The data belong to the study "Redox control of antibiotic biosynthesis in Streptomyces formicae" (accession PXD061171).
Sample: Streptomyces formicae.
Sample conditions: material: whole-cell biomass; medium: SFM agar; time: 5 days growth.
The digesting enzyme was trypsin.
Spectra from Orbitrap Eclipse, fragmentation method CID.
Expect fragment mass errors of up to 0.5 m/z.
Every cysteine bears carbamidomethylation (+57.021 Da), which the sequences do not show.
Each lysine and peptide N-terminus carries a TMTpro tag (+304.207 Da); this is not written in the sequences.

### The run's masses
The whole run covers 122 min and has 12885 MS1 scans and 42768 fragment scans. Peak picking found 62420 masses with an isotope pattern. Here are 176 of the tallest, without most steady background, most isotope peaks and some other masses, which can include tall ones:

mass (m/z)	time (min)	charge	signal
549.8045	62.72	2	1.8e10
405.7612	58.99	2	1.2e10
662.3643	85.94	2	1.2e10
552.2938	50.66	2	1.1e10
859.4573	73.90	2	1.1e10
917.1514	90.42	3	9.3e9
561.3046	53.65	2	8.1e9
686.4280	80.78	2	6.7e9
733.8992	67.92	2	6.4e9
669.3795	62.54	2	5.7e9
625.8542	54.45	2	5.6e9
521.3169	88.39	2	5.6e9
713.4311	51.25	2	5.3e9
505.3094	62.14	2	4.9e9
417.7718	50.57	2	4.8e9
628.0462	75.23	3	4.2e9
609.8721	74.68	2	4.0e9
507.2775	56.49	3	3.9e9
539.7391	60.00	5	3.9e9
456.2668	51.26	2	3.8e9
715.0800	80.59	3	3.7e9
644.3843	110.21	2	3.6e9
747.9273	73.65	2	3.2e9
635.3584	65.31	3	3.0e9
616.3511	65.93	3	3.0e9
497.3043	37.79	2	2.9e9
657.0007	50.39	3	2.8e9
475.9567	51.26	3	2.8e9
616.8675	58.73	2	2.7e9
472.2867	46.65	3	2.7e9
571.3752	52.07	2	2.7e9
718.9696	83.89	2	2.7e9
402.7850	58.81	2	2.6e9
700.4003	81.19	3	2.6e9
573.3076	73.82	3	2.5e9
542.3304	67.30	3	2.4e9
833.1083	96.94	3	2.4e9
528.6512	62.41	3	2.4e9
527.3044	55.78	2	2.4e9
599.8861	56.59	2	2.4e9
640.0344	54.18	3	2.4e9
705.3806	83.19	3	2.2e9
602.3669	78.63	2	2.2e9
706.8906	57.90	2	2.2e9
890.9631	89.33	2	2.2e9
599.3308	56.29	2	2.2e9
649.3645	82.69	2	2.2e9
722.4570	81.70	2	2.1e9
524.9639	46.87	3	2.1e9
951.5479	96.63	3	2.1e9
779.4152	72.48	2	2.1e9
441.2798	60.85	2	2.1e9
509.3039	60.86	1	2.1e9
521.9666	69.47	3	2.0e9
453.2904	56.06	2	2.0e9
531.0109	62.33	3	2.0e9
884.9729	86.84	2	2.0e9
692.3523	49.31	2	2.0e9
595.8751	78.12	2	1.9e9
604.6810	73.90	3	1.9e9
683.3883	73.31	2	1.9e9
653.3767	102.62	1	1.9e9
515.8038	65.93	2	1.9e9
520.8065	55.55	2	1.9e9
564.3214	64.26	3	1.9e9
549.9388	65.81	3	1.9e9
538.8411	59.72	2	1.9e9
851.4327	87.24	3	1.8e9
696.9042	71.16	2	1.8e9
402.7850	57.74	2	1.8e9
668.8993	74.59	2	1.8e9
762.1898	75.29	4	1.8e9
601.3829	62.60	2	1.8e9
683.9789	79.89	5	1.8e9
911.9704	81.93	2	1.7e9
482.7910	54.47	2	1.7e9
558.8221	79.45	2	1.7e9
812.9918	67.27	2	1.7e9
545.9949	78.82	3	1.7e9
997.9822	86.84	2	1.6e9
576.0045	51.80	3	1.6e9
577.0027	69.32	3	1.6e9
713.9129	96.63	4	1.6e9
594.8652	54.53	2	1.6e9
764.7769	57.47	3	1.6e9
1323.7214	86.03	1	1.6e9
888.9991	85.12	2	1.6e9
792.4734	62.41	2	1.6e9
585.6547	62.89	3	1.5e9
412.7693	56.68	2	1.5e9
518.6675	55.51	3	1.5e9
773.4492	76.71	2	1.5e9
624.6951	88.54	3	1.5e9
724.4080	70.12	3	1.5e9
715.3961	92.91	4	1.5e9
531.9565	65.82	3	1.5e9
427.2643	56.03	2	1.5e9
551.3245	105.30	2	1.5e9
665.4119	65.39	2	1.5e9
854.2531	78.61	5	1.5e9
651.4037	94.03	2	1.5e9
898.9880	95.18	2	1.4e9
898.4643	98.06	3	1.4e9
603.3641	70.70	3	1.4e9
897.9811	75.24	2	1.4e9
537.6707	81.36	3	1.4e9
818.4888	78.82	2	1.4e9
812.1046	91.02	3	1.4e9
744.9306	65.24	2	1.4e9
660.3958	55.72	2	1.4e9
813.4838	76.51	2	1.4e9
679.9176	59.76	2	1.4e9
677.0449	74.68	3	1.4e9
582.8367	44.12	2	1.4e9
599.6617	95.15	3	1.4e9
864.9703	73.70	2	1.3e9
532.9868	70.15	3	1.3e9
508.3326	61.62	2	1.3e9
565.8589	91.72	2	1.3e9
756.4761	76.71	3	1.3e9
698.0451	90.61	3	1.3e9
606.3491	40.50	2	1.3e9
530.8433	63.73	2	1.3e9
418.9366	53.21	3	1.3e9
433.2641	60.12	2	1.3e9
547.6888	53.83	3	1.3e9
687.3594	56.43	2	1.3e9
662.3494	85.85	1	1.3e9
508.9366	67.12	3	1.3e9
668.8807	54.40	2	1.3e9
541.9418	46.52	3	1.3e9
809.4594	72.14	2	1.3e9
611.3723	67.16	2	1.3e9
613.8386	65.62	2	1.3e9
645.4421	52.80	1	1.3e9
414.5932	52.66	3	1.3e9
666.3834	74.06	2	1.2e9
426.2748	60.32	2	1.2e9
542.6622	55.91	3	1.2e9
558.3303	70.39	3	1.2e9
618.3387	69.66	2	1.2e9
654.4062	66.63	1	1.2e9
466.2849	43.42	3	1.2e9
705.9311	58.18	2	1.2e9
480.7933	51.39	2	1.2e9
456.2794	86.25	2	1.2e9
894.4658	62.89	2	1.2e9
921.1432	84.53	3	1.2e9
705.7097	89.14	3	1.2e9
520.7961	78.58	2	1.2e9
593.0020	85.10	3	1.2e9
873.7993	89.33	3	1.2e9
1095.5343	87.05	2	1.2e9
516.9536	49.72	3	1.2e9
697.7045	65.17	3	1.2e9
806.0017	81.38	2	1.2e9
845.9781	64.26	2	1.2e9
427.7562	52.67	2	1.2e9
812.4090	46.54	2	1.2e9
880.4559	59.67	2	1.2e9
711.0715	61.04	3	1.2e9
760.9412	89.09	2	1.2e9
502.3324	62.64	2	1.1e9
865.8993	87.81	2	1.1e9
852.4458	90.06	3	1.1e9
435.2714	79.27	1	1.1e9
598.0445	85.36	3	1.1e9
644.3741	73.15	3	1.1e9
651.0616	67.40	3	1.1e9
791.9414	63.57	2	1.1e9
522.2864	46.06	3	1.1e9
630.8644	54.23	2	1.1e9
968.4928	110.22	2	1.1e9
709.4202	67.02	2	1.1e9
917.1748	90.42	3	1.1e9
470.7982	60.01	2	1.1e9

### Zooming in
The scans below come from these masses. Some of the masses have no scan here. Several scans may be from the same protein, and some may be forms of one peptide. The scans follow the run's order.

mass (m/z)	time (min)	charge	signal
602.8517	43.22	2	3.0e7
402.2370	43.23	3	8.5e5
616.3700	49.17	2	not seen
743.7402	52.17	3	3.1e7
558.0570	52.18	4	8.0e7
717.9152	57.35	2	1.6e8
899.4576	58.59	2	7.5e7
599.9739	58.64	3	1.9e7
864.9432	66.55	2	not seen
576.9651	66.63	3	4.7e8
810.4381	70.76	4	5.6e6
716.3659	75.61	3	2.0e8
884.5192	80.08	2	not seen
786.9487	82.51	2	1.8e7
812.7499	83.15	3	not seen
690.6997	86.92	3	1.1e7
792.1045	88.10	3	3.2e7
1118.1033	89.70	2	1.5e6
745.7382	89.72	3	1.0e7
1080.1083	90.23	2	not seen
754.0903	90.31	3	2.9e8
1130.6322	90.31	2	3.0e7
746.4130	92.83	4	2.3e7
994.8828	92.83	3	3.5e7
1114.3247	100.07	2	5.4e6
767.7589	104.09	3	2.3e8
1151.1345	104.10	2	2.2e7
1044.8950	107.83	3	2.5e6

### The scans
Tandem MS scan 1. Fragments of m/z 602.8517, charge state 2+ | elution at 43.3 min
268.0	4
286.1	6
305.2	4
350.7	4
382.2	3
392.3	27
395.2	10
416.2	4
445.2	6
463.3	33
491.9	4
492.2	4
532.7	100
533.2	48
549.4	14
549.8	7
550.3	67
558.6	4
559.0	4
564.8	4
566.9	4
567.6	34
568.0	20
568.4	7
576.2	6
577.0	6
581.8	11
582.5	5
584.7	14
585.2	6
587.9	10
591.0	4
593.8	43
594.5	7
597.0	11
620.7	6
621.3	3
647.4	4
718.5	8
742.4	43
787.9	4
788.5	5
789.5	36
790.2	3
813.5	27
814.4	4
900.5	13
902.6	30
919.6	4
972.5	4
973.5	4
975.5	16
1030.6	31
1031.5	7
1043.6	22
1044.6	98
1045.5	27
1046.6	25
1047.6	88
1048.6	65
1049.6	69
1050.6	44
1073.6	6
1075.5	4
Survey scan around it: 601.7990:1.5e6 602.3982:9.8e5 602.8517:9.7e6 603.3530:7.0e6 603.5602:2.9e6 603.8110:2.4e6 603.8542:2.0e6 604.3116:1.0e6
Rank 1: SAPSAALQR [99%]
Source protein: DNA-binding protein in cluster with Type I restriction-modification system (KY5_2653c, A0A291Q7G7)
Assigned peaks:
286.1: y2-NH3
392.3: b1
416.2: y3
445.2: b2-H2O
463.3: b2
593.8: parent-H2O++
647.4: b4
718.5: b5
742.4: y7
789.5: b6
813.5: y8
814.4: y8 isotope
902.6: b7
1030.6: b8
1031.5: b8 isotope

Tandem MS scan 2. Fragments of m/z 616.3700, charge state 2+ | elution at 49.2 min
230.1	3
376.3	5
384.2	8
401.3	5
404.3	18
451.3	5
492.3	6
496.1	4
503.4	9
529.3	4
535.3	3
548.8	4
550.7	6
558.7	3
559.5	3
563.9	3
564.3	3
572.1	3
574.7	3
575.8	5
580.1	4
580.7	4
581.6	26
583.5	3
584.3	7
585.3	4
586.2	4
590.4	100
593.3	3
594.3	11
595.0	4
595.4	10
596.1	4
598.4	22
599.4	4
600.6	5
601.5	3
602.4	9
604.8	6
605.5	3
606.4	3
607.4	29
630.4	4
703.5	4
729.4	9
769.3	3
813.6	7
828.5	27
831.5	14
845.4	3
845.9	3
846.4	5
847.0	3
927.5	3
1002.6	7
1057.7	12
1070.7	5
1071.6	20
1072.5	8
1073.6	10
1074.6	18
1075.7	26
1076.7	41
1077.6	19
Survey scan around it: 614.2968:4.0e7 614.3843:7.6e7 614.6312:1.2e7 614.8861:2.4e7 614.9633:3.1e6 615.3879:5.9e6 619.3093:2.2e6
Rank 1: VVVTQPER [99%]
Source protein: Cytochrome bc1 complex Rieske iron-sulfur subunit (KY5_1663, A0A291Q4L8)
Assigned peaks:
376.3: a1
384.2: y3-NH3
401.3: y3
404.3: b1
503.4: b2
529.3: y4
602.4: b3
607.4: parent-H2O++
630.4: y5
703.5: b4
729.4: y6
813.6: b5-H2O
828.5: y7
831.5: b5
1057.7: b7

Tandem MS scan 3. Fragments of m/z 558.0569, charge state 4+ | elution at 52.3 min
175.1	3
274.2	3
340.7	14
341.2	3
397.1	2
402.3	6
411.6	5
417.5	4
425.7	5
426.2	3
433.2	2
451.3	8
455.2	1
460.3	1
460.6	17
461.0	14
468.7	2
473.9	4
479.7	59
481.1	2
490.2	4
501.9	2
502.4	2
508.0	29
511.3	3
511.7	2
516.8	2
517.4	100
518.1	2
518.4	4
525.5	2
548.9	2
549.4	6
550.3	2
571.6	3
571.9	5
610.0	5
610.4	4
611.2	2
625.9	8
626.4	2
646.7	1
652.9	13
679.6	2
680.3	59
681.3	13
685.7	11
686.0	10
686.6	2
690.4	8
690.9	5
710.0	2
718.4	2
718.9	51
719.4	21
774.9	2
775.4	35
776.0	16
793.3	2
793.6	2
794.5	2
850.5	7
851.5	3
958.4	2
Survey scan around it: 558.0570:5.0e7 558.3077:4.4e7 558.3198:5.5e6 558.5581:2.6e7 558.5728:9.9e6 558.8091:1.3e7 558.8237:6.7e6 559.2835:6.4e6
Rank 1: ARPHVIGSQEGLYDQVR [99%]
Source protein: Endonuclease/exonuclease/phosphatase domain-containing protein (KY5_0895, A0A291Q320)
Assigned peaks:
175.1: y1
274.2: y2
340.7: y5++
402.3: y3
461.0: b10+++
479.7: b11+++
517.4: y4
625.9: b9++
652.9: b15+++
680.3: y5
681.3: y5 isotope
686.0: b16+++
718.9: b11++
775.4: b12++
793.3: y6
850.5: y7
851.5: y7 isotope

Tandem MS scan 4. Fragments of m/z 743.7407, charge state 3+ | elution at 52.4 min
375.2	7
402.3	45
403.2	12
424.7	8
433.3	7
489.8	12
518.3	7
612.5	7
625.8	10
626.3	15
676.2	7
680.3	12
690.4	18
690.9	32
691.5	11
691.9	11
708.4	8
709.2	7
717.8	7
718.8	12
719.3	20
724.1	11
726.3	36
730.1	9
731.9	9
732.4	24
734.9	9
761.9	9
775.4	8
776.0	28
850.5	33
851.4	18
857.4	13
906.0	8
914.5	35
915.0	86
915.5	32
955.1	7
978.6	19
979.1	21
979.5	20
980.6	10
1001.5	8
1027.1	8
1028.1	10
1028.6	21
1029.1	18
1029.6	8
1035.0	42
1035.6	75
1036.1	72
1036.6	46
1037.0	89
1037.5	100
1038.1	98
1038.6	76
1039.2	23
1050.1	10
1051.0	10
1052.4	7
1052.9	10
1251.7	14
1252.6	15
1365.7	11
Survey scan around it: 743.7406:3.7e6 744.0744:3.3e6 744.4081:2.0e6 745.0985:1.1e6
The same neutral mass as scan 3, in a different charge state and at about the same time. The peaks in common include scan 3's b9++, b11++, y3, y5 and y7.
Rank 1: ARPHVIGSQEGLYDQVR [99%]
Source protein: Endonuclease/exonuclease/phosphatase domain-containing protein (KY5_0895, A0A291Q320)
Assigned peaks:
402.3: y3
403.2: y3 isotope
433.3: b5++
489.8: b6++
518.3: b7++
612.5: b3-NH3
625.8: b9++
680.3: y5
690.9: b10++
719.3: b11++
732.4: y13++
850.5: y7
851.4: y7 isotope
857.4: b13++
915.0: b14++
978.6: b6 or b15++
979.5: y8
980.6: y8 isotope
1028.1: b16++
1035.6: b7
1251.7: y11

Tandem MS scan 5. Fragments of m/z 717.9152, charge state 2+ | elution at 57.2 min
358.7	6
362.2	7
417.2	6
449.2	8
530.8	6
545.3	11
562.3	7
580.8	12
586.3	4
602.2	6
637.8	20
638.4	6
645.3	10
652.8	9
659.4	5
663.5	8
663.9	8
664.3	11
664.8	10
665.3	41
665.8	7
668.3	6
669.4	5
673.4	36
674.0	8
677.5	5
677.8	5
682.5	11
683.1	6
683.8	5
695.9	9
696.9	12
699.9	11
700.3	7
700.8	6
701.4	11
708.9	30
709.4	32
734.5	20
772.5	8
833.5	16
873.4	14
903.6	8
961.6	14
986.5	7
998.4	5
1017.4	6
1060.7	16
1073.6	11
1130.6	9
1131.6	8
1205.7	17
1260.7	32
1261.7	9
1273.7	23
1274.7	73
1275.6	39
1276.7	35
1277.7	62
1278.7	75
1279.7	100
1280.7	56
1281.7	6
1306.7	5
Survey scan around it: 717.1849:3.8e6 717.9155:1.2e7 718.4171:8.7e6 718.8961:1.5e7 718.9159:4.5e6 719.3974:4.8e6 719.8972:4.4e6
Rank 1: GSLTAVQVAER [99%]
Source protein: Glycerate kinase (KY5_6775, A0A291QK16)
Assigned peaks:
362.2: b1
449.2: b2
545.3: b3-NH3
562.3: b3
602.2: y5
645.3: b4-H2O
663.5: b4
701.4: y6
708.9: parent-H2O++
734.5: b5
772.5: y7
833.5: b6
873.4: y8
961.6: b7
986.5: y9
1060.7: b8
1073.6: y10
1260.7: b10
1261.7: b10 isotope

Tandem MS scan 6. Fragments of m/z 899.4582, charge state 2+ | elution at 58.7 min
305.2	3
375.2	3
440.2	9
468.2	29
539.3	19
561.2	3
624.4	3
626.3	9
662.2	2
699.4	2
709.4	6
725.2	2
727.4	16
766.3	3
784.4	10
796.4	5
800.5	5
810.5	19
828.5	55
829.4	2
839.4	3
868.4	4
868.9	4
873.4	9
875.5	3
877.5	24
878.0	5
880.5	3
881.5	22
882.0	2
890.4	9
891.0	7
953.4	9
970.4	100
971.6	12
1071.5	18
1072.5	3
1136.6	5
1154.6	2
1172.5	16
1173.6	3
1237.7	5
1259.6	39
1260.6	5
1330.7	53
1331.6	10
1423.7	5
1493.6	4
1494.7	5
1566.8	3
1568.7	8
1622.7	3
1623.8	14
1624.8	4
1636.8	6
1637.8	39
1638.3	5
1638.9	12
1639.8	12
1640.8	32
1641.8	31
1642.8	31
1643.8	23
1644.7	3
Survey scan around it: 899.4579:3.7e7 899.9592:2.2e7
Rank 1: YASTTPPNTWAER [99%]
Source protein: Endonuclease/exonuclease/phosphatase domain-containing protein (KY5_0895, A0A291Q320)
Assigned peaks:
375.2: y3
440.2: a1
468.2: b1
539.3: b2
561.2: y4
626.3: b3
662.2: y5
699.4: a4
709.4: b4-H2O
727.4: b4
800.5: a5
810.5: b5-H2O
828.5: b5
829.4: b5 isotope
873.4: y7
890.4: parent-H2O++
953.4: y8-NH3
970.4: y8
971.6: y8 isotope
1071.5: y9
1072.5: y9 isotope
1136.6: b8
1154.6: y10-H2O
1172.5: y10
1173.6: y10 isotope
1237.7: b9
1259.6: y11
1260.6: y11 isotope
1330.7: y12
1331.6: y12 isotope
1423.7: b10
1494.7: b11
1623.8: b12
1624.8: b12 isotope

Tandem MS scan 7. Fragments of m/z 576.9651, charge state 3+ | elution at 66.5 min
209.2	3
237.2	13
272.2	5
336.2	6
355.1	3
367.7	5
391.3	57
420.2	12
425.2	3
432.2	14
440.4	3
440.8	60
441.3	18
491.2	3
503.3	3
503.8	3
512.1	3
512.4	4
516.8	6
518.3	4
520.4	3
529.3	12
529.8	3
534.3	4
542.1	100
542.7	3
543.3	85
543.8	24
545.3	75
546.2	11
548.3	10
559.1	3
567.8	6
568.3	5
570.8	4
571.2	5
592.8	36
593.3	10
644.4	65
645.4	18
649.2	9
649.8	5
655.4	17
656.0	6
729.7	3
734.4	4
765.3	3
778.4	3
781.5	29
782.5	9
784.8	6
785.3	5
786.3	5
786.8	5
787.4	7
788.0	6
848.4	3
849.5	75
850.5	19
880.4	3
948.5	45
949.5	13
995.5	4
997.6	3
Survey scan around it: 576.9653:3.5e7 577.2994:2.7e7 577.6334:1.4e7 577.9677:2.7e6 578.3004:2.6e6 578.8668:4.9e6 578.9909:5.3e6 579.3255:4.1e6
Rank 1: DAGWDVHVICPR [99%]
Source protein: D-inositol 3-phosphate glycosyltransferase (KY5_0165c, A0A291Q0Y9)
Assigned peaks:
272.2: y2
391.3: y6++
420.2: b1
432.2: y3
440.8: y7++
491.2: b2
520.4: a3
545.3: y4
546.2: y4 isotope
548.3: b3
592.8: b8++
644.4: y5
645.4: y5 isotope
649.2: b9++
655.4: y11++
734.4: b4
781.5: y6
782.5: y6 isotope
849.5: b5
850.5: b5 isotope
948.5: b6
949.5: b6 isotope
995.5: y8

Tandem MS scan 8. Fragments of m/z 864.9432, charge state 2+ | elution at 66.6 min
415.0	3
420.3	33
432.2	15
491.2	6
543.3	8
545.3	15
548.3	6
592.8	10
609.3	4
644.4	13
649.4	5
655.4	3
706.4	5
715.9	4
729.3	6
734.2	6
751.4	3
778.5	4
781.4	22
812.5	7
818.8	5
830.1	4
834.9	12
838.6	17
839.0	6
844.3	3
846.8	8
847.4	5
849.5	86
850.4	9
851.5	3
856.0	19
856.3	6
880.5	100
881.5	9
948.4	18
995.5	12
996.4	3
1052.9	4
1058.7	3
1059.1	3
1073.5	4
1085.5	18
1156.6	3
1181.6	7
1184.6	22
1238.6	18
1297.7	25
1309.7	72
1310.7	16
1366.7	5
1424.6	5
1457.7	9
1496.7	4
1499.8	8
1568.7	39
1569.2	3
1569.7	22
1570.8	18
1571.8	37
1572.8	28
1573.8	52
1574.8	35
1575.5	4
Same neutral mass as scan 7, in a different charge state and at about the same time. Recurring here: that scan's b8++, b9++, y3, y4, y5, y6, y8 and y11++.
Rank 1: DAGWDVHVICPR [99%]
Source protein: D-inositol 3-phosphate glycosyltransferase (KY5_0165c, A0A291Q0Y9)
Assigned peaks:
420.3: b1
432.2: y3
491.2: b2
543.3: b7++
545.3: y4
548.3: b3
592.8: b8++
644.4: y5
649.4: b9++
655.4: y11++
706.4: a4
729.3: b10++
781.4: y6
849.5: b5
850.4: b5 isotope
856.0: parent-H2O++
880.5: y7
881.5: y7 isotope
948.4: b6
995.5: y8
996.4: y8 isotope
1085.5: b7
1156.6: a8
1181.6: y9
1184.6: b8
1238.6: y10
1297.7: b9
1309.7: y11
1310.7: y11 isotope
1457.7: b10

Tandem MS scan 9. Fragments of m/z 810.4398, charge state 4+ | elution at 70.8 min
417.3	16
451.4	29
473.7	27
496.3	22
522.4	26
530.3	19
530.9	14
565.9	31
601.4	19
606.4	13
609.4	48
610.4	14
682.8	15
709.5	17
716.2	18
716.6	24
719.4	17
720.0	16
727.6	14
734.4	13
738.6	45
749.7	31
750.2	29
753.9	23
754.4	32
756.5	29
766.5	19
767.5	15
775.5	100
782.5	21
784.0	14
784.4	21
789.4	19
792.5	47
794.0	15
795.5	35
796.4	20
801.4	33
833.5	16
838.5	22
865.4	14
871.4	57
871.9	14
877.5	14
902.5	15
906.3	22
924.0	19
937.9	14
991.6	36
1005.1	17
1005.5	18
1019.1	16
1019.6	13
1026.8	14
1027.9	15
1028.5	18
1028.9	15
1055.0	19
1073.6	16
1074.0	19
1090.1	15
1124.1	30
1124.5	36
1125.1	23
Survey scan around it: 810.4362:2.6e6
Rank 1: NSQAQLLAAYAAACRDHTPVSVSAK with an M+1 precursor [99%]
Source protein: D-inositol 3-phosphate glycosyltransferase (KY5_0165c, A0A291Q0Y9)
Assigned peaks:
451.4: y1
522.4: y2
609.4: y3
610.4: y3 isotope
749.7: b18+++
754.4: b12++
789.4: b13++
795.5: y5
796.4: y5 isotope
833.5: b5
902.5: y14++
991.6: y7
1005.1: b16++
1019.1: y16++
1073.6: b17++
1090.1: y18++
1124.5: b18++

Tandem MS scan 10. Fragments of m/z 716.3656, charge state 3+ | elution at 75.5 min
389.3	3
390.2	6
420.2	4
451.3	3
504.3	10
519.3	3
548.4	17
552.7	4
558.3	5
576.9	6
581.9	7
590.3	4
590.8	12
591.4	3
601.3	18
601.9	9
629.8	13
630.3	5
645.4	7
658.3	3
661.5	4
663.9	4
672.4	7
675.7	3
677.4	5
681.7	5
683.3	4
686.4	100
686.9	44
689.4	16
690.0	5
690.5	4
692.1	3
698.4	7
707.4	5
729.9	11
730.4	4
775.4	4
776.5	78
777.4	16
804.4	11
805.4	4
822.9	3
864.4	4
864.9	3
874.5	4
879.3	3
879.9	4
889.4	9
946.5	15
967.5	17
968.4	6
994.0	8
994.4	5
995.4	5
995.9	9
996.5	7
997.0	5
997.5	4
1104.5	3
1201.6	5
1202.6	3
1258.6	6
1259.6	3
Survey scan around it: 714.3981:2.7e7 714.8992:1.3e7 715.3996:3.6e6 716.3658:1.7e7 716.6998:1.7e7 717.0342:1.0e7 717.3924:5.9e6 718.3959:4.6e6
Rank 1: DVAADLGPHYDWIGTGR [99%]
Source protein: Endonuclease/exonuclease/phosphatase domain-containing protein (KY5_0895, A0A291Q320)
Assigned peaks:
390.2: y4
420.2: b1
519.3: b2
590.3: b3
590.8: b9++
601.3: y10++
629.8: y11++
661.5: b4
686.4: y12++
689.4: y6
729.9: b11++
776.5: b5
777.4: b5 isotope
804.4: y7
805.4: y7 isotope
822.9: b12++
889.4: b6
946.5: b7
967.5: y8
968.4: y8 isotope
1104.5: y9
1201.6: y10
1202.6: y10 isotope
1258.6: y11
1259.6: y11 isotope

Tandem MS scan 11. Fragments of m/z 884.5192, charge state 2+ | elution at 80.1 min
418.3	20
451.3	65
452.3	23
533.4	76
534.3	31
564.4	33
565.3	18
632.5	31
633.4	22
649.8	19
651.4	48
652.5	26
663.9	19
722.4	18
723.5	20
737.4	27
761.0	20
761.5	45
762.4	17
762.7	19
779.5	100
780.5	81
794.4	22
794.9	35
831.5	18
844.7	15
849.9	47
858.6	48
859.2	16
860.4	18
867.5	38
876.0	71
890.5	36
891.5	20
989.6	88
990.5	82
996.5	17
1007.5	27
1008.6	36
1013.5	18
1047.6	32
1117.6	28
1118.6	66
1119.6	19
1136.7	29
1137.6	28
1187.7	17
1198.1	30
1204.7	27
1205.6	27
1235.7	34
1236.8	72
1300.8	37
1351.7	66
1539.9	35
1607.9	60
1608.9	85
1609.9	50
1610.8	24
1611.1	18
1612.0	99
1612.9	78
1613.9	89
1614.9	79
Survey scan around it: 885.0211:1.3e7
Rank 1: LDVEEVGASLK [99%]
Source protein: Single-stranded DNA-binding protein (KY5_4036c, A0A291QC54)
Assigned peaks:
418.3: b1
451.3: y1
452.3: y1 isotope
533.4: b2
534.3: b2 isotope
564.4: y2
632.5: b3
651.4: y3
652.5: y3 isotope
722.4: y4
761.5: b4
762.4: b4 isotope
779.5: y5
876.0: parent-H2O++
890.5: b5
891.5: b5 isotope
989.6: b6
1007.5: y7
1117.6: b8
1136.7: y8
1204.7: b9
1235.7: y9

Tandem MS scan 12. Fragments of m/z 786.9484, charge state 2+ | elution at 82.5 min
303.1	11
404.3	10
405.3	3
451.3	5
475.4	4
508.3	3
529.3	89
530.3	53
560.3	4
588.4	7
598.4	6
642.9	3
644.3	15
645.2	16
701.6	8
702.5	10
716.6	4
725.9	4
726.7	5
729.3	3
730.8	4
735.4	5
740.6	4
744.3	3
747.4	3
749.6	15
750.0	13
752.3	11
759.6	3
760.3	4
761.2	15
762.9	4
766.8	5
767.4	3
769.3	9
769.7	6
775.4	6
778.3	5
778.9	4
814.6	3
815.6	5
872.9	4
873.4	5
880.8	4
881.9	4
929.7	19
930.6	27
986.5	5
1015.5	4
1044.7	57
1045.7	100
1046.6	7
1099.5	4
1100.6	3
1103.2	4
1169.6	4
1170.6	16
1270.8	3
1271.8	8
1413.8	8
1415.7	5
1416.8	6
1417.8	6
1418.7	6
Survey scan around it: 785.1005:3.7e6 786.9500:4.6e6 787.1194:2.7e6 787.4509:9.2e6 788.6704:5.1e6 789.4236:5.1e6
Rank 1: VALLLDDPEQR [99%]
Source protein: D-inositol 3-phosphate glycosyltransferase (KY5_0165c, A0A291Q0Y9)
Assigned peaks:
303.1: y2
404.3: b1
405.3: b1 isotope
475.4: b2
529.3: y4
588.4: b3
644.3: y5
701.6: b4
814.6: b5
929.7: b6
1044.7: b7
1169.6: y10
1270.8: b9

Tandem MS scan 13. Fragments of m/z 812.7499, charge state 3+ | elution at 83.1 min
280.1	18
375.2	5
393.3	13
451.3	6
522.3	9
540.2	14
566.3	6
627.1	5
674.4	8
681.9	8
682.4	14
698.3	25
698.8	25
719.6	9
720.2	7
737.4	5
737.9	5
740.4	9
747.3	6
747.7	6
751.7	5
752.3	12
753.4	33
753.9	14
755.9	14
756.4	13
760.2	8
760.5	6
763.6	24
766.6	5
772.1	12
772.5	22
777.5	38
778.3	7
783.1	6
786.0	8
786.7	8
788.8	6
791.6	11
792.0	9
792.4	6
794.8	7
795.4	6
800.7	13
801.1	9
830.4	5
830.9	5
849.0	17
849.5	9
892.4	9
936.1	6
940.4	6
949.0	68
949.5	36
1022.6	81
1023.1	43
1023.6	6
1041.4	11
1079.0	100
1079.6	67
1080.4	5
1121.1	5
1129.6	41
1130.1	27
Rank 1: QTNEWKDGESLFLTC [99%]
Source protein: Single-stranded DNA-binding protein (KY5_4036c, A0A291QC54)
Assigned peaks:
280.1: y2
375.2: y3-H2O
393.3: y3
522.3: y4-H2O
540.2: y4
698.8: b6++
737.4: y10++
740.4: y6
755.9: b7++
777.5: b4
830.4: y11++
849.0: b9++
892.4: b10++
949.0: b11++
1022.6: b12++
1041.4: y9
1079.0: b13++
1129.6: b14++

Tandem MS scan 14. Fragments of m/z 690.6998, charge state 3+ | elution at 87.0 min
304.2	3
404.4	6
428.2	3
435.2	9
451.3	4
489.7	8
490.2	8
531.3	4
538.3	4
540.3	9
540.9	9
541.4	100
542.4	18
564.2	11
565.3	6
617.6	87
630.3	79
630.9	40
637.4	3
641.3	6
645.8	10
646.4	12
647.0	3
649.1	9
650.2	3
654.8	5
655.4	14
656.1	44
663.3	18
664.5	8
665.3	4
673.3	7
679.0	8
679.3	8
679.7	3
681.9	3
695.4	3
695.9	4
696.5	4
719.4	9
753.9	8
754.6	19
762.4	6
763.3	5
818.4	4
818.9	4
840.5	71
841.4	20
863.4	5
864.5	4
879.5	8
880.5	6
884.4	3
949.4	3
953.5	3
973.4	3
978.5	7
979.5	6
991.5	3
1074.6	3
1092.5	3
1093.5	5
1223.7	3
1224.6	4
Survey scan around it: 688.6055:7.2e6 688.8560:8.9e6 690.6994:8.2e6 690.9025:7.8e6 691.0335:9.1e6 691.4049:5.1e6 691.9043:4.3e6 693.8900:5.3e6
Rank 1: IFEGGAVTQTVVEMER [90%]
Source protein: Roadblock/LAMTOR2 domain-containing protein (KY5_5721c, A0A291QGA7)
Assigned peaks:
304.2: y2
435.2: y3
540.3: b8++
564.2: y4
645.8: b10-H2O++
654.8: b10++
663.3: y5
664.5: y5 isotope
762.4: y6
863.4: y7
879.5: b6
880.5: b6 isotope
978.5: b7
979.5: b7 isotope
991.5: y8
1092.5: y9

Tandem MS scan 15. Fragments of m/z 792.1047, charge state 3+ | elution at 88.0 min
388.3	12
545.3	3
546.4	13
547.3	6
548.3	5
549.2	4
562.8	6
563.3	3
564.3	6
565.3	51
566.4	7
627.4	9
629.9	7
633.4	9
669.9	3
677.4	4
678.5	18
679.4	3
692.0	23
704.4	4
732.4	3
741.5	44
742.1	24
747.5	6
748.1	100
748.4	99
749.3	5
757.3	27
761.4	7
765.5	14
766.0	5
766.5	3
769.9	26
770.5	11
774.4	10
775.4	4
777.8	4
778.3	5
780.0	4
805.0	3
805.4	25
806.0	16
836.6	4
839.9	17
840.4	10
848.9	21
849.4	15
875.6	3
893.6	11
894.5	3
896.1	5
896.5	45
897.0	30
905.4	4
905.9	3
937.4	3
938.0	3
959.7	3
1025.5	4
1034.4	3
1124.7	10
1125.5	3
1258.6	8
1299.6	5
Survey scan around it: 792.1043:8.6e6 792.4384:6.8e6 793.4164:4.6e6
Rank 1: TVYELDVEEVGASLKN [99%]
Source protein: Single-stranded DNA-binding protein (KY5_4036c, A0A291QC54)
Assigned peaks:
565.3: y2
566.4: y2 isotope
627.4: b8++
678.5: y3
679.4: y3 isotope
692.0: b9++
741.5: b10++
747.5: y4-H2O
765.5: y4
769.9: b11++
805.4: b12++
836.6: y5
839.9: b13-H2O++
848.9: b13++
875.6: y6-H2O
893.6: y6
894.5: y6 isotope
896.5: b14-H2O++
1025.5: b6
1124.7: b7
1125.5: b7 isotope

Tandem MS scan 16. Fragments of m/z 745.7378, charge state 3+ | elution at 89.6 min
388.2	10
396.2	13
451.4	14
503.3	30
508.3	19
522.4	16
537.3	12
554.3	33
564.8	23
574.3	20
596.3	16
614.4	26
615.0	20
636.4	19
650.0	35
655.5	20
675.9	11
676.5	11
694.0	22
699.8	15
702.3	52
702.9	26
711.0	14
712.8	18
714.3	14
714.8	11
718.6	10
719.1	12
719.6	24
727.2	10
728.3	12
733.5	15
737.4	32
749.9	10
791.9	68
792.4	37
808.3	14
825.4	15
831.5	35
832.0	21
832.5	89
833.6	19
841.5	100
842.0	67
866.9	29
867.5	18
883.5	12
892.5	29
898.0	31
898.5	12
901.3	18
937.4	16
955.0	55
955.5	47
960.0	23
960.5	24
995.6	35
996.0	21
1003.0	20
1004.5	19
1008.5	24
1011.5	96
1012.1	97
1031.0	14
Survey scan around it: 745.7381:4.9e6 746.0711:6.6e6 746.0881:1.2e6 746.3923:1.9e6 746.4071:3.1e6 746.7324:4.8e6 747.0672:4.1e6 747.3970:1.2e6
Rank 1: TDIVVPQAVAEAYADAAAR [99%]
Source protein: Putative lipase/esterase (KY5_4260, A0A291QCH5)
Assigned peaks:
388.2: y4
503.3: y5 or b2-H2O
554.3: y11++
574.3: y6
614.4: b9++
650.0: b10++
702.3: y14++
714.3: b11++
733.5: b4
737.4: y7
749.9: b12++
808.3: y8
831.5: b13++
832.5: b5
833.6: b5 isotope
866.9: b14++
937.4: y9
960.0: b16++
995.6: b17++
1008.5: y10
1031.0: b18++

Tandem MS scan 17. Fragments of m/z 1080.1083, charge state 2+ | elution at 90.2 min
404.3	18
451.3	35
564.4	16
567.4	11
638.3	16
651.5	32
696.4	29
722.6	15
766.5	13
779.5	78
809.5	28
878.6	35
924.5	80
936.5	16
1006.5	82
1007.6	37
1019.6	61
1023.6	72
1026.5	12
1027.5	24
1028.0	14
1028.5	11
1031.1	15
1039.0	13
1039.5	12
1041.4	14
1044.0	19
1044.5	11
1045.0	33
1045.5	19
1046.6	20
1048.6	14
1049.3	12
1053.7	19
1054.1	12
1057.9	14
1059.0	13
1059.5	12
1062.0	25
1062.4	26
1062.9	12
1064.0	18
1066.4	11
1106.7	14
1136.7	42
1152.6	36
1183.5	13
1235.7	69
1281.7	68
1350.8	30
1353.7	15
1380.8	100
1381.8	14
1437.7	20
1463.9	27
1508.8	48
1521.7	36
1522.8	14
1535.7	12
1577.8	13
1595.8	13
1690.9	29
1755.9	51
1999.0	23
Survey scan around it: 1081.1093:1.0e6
Against scan 11, this peptide measures about 391.18 Da heavier. Recurring here: that scan's y1, y2, y3, y4, y5, y7, y8 and y9. Shifted by that mass: that scan's b1 to 809.5 (b4 here), b2 to 924.5 (b5 here), b3 to 1023.6 (b6 here), b4 to 1152.6 (b7 here), b5 to 1281.7 (b8 here).
Rank 1: VYELDVEEVGASLK [99%]
Source protein: Single-stranded DNA-binding protein (KY5_4036c, A0A291QC54)
Assigned peaks:
404.3: b1
451.3: y1
564.4: y2
567.4: b2
651.5: y3
696.4: b3
722.6: y4
779.5: y5
809.5: b4
878.6: y6
924.5: b5
1007.6: y7
1023.6: b6
1136.7: y8
1152.6: b7
1235.7: y9
1281.7: b8
1350.8: y10
1380.8: b9
1381.8: b9 isotope
1437.7: b10
1463.9: y11
1508.8: b11
1577.8: b12-H2O
1595.8: b12
1690.9: b13-H2O
1755.9: y13

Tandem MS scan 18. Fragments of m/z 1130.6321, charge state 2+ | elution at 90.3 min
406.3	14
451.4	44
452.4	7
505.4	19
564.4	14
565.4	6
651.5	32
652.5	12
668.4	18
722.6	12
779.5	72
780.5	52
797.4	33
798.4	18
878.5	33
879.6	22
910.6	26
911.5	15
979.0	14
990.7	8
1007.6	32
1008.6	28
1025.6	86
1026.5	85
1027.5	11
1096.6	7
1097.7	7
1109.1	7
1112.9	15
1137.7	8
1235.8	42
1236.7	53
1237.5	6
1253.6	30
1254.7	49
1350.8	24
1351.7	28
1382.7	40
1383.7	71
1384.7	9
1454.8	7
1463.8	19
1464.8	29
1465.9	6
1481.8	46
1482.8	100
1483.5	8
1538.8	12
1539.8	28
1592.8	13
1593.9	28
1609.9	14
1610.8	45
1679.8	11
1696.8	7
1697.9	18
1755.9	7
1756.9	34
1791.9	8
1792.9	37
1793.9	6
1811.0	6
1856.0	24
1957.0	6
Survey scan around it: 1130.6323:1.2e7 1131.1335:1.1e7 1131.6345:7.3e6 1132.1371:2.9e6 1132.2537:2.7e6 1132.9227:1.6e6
Compared with scan 17, the neutral mass is about 101.05 Da heavier. Recurring here: that scan's y4, y5, y6, y7, y9, y10, y11 and y13. Moved by the same mass: that scan's b1 to 505.4 (b2 here), b2 to 668.4 (b3 here), b3 to 797.4 (b4 here), b4 to 910.6 (b5 here), b5 to 1025.6 (b6 here).
Rank 1: TVYELDVEEVGASLK [99%]
Source protein: Single-stranded DNA-binding protein (KY5_4036c, A0A291QC54)
Assigned peaks:
406.3: b1
451.4: y1
452.4: y1 isotope
505.4: b2
564.4: y2
565.4: y2 isotope
651.5: y3
652.5: y3 isotope
668.4: b3
722.6: y4
779.5: y5
797.4: b4
798.4: b4 isotope
878.5: y6
879.6: y6 isotope
910.6: b5
911.5: b5 isotope
990.7: y7-NH3
1007.6: y7
1025.6: b6
1096.6: a7
1235.8: y9
1253.6: b8
1350.8: y10
1382.7: b9
1463.8: y11
1464.8: b10-NH3
1465.9: b10-NH3 isotope
1481.8: b10
1538.8: b11
1592.8: y12
1609.9: b12
1679.8: b13-NH3
1696.8: b13
1755.9: y13
1791.9: b14-H2O

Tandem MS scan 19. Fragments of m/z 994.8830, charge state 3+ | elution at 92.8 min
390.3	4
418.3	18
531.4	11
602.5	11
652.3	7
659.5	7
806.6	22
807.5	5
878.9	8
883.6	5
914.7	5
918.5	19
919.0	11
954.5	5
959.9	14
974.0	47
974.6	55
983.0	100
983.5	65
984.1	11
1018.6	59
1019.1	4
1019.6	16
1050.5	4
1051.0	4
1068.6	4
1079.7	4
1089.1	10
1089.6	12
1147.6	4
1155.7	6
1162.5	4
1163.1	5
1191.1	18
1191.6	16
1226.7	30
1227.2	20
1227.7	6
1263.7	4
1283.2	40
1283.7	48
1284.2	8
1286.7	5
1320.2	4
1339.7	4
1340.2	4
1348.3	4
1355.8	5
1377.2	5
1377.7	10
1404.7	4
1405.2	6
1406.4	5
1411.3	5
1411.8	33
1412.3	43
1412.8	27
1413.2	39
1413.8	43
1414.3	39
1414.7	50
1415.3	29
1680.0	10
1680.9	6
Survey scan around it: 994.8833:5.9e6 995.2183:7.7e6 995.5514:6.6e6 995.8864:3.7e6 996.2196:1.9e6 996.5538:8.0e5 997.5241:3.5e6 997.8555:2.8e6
Rank 1: ILAGFPDERPGAVEASGGAGPASLIGLR [99%]
Source protein: NADH-quinone oxidoreductase subunit E (KY5_4711, A0A291QDF1)
Assigned peaks:
390.3: a1
418.3: b1
531.4: b2
602.5: b3
652.3: b9++
659.5: b4
806.6: b5
807.5: b5 isotope
878.9: b14++
883.6: y9
914.7: b15++
918.5: y20++
954.5: y10
974.0: y21-H2O++
983.0: y21++
1018.6: b7
1051.0: b19++
1068.6: y12
1089.1: y23++
1147.6: b8
1155.7: y13
1162.5: y24++
1191.1: y25++
1226.7: y14 or y26++
1263.7: b24++
1283.2: y27++
1286.7: b9-NH3
1348.3: b26++
1355.8: y15
1404.7: b27++
1680.0: y19
1680.9: y19 isotope

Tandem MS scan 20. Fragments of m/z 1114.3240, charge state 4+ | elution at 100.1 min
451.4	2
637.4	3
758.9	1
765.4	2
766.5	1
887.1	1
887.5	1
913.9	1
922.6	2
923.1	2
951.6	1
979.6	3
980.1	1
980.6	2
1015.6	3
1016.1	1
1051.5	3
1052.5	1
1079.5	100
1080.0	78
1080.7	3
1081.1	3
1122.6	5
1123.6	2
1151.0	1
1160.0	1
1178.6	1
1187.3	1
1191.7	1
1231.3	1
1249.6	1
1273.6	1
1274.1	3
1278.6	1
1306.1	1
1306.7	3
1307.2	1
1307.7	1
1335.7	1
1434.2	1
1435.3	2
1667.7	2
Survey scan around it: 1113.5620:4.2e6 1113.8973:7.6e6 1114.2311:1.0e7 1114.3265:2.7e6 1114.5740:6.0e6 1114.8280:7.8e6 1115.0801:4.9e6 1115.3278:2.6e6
Rank 1: FDVTAAAAAPVVVAGGAAGGAAEAAEEQDEFDVILTGAGEK [90%]
Assigned peaks:
637.4: y3
1051.5: b8
1052.5: b8 isotope
1122.6: b9
1123.6: b9 isotope

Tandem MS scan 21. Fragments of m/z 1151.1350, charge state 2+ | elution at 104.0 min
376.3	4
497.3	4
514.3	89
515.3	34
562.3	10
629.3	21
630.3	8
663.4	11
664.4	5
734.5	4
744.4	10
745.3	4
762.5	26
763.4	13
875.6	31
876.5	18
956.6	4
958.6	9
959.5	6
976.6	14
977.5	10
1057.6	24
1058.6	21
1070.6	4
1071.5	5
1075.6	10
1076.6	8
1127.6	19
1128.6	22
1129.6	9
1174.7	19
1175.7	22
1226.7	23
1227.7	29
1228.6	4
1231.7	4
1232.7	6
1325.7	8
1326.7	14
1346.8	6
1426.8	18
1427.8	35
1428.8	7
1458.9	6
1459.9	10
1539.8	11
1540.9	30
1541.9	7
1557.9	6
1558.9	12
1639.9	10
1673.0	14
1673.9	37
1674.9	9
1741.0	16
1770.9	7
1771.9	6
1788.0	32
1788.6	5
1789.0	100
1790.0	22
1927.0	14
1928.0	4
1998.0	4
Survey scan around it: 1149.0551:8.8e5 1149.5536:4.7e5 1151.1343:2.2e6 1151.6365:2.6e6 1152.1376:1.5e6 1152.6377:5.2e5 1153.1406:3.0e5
Rank 1: AGETVITVVGNLVDDPELR [99%]
Source protein: Single-stranded DNA-binding protein (KY5_4036c, A0A291QC54)
Assigned peaks:
376.3: b1
497.3: y4-NH3
514.3: y4
515.3: y4 isotope
562.3: b3
629.3: y5
630.3: y5 isotope
663.4: b4
664.4: b4 isotope
734.5: a5
744.4: y6
745.3: y6 isotope
762.5: b5
763.4: b5 isotope
875.6: b6
876.5: b6 isotope
956.6: y8
958.6: b7-H2O
976.6: b7
977.5: b7 isotope
1057.6: b8-H2O
1070.6: y9
1075.6: b8
1076.6: b8 isotope
1127.6: y10
1174.7: b9
1226.7: y11
1231.7: b10
1325.7: y12
1426.8: y13
1458.9: b12
1539.8: y14
1540.9: b13-NH3
1541.9: b13-NH3 isotope
1557.9: b13
1673.0: b14
1770.9: b15-NH3
1771.9: b15-NH3 isotope
1788.0: b15

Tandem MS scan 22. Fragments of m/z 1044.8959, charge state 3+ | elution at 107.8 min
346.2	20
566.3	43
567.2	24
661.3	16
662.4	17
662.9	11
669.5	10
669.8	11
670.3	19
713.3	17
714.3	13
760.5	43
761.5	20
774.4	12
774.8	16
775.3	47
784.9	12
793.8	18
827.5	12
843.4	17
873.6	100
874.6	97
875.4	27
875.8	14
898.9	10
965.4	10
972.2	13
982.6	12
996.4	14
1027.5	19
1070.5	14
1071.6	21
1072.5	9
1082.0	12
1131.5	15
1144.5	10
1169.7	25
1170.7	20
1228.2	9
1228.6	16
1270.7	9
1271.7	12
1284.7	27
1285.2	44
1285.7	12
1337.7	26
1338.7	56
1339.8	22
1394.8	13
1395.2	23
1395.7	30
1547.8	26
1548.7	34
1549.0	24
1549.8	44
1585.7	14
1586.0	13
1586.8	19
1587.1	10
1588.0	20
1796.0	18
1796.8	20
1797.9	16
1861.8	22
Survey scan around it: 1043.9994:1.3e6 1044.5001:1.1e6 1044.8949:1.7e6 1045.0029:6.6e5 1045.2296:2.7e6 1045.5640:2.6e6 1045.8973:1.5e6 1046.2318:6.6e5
Rank 1: GWLVLPAGATADEPLPAVVEYIGYGGGR [90%]
Source protein: Putative esterase (KY5_7363, A0A291QL08)
Assigned peaks:
346.2: y4
566.3: y6
661.3: b3 or y7-H2O
669.5: y13++
760.5: b4
761.5: b4 isotope
774.8: y15++
873.6: b5
898.9: b15++
982.6: y19++ or b17++
1070.5: y10
1082.0: y22++
1169.7: b9
1170.7: b9 isotope
1270.7: b10
1337.7: y13
1547.8: y15
1586.0: b13
1796.0: b15

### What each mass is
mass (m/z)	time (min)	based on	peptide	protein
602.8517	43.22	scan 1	SAPSAALQR	DNA-binding protein in cluster with Type I restriction-modification system (A0A291Q7G7)
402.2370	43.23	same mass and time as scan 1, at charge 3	SAPSAALQR	DNA-binding protein in cluster with Type I restriction-modification system (A0A291Q7G7)
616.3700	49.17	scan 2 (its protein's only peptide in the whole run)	VVVTQPER	Cytochrome bc1 complex Rieske iron-sulfur subunit (A0A291Q4L8) (rests on one peptide)
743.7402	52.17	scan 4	ARPHVIGSQEGLYDQVR	Endonuclease/exonuclease/phosphatase domain-containing protein (A0A291Q320)
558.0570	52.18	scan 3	ARPHVIGSQEGLYDQVR	Endonuclease/exonuclease/phosphatase domain-containing protein (A0A291Q320)
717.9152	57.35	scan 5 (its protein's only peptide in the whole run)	GSLTAVQVAER	Glycerate kinase (A0A291QK16) (rests on one peptide)
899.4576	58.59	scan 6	YASTTPPNTWAER	Endonuclease/exonuclease/phosphatase domain-containing protein (A0A291Q320)
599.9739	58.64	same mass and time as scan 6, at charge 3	YASTTPPNTWAER	Endonuclease/exonuclease/phosphatase domain-containing protein (A0A291Q320)
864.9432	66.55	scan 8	DAGWDVHVICPR	D-inositol 3-phosphate glycosyltransferase (A0A291Q0Y9)
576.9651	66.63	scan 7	DAGWDVHVICPR	D-inositol 3-phosphate glycosyltransferase (A0A291Q0Y9)
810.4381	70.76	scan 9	NSQAQLLAAYAAACRDHTPVSVSAK with an M+1 precursor	D-inositol 3-phosphate glycosyltransferase (A0A291Q0Y9)
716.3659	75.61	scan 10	DVAADLGPHYDWIGTGR	Endonuclease/exonuclease/phosphatase domain-containing protein (A0A291Q320)
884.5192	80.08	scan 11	LDVEEVGASLK	Single-stranded DNA-binding protein (A0A291QC54)
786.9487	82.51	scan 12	VALLLDDPEQR	D-inositol 3-phosphate glycosyltransferase (A0A291Q0Y9)
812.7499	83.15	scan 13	QTNEWKDGESLFLTC	Single-stranded DNA-binding protein (A0A291QC54)
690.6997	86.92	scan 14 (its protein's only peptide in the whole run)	IFEGGAVTQTVVEMER	Roadblock/LAMTOR2 domain-containing protein (A0A291QGA7) (rests on one peptide)
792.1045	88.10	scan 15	TVYELDVEEVGASLKN	Single-stranded DNA-binding protein (A0A291QC54)
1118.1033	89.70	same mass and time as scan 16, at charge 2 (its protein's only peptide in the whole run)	TDIVVPQAVAEAYADAAAR	Putative lipase/esterase (A0A291QCH5) (rests on one peptide)
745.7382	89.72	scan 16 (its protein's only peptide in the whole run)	TDIVVPQAVAEAYADAAAR	Putative lipase/esterase (A0A291QCH5) (rests on one peptide)
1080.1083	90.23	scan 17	VYELDVEEVGASLK	Single-stranded DNA-binding protein (A0A291QC54)
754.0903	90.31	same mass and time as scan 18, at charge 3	TVYELDVEEVGASLK	Single-stranded DNA-binding protein (A0A291QC54)
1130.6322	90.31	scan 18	TVYELDVEEVGASLK	Single-stranded DNA-binding protein (A0A291QC54)
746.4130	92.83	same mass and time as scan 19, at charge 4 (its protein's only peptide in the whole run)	ILAGFPDERPGAVEASGGAGPASLIGLR	NADH-quinone oxidoreductase subunit E (A0A291QDF1) (rests on one peptide)
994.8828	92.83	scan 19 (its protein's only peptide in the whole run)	ILAGFPDERPGAVEASGGAGPASLIGLR	NADH-quinone oxidoreductase subunit E (A0A291QDF1) (rests on one peptide)
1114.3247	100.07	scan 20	FDVTAAAAAPVVVAGGAAGGAAEAAEEQDEFDVILTGAGEK	-
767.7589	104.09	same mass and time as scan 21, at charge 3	AGETVITVVGNLVDDPELR	Single-stranded DNA-binding protein (A0A291QC54)
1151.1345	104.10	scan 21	AGETVITVVGNLVDDPELR	Single-stranded DNA-binding protein (A0A291QC54)
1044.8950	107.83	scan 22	GWLVLPAGATADEPLPAVVEYIGYGGGR	Putative esterase (A0A291QL08)

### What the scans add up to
- Scans 3, 4, 6 and 10: 3 peptides of Endonuclease/exonuclease/phosphatase domain-containing protein (KY5_0895, A0A291Q320). These scans cover residues 33-45 and 56-89 of its 278 residues.
- Scans 7, 8, 9 and 12: 3 peptides of D-inositol 3-phosphate glycosyltransferase (KY5_0165c, A0A291Q0Y9). These scans cover residues 39-50, 359-369 and 388-412 of its 421 residues.
- Scans 11, 13, 15, 17, 18 and 21: 6 peptides of Single-stranded DNA-binding protein (KY5_4036c, A0A291QC54). These scans cover residues 2-20, 43-57 and 97-112 of its 199 residues.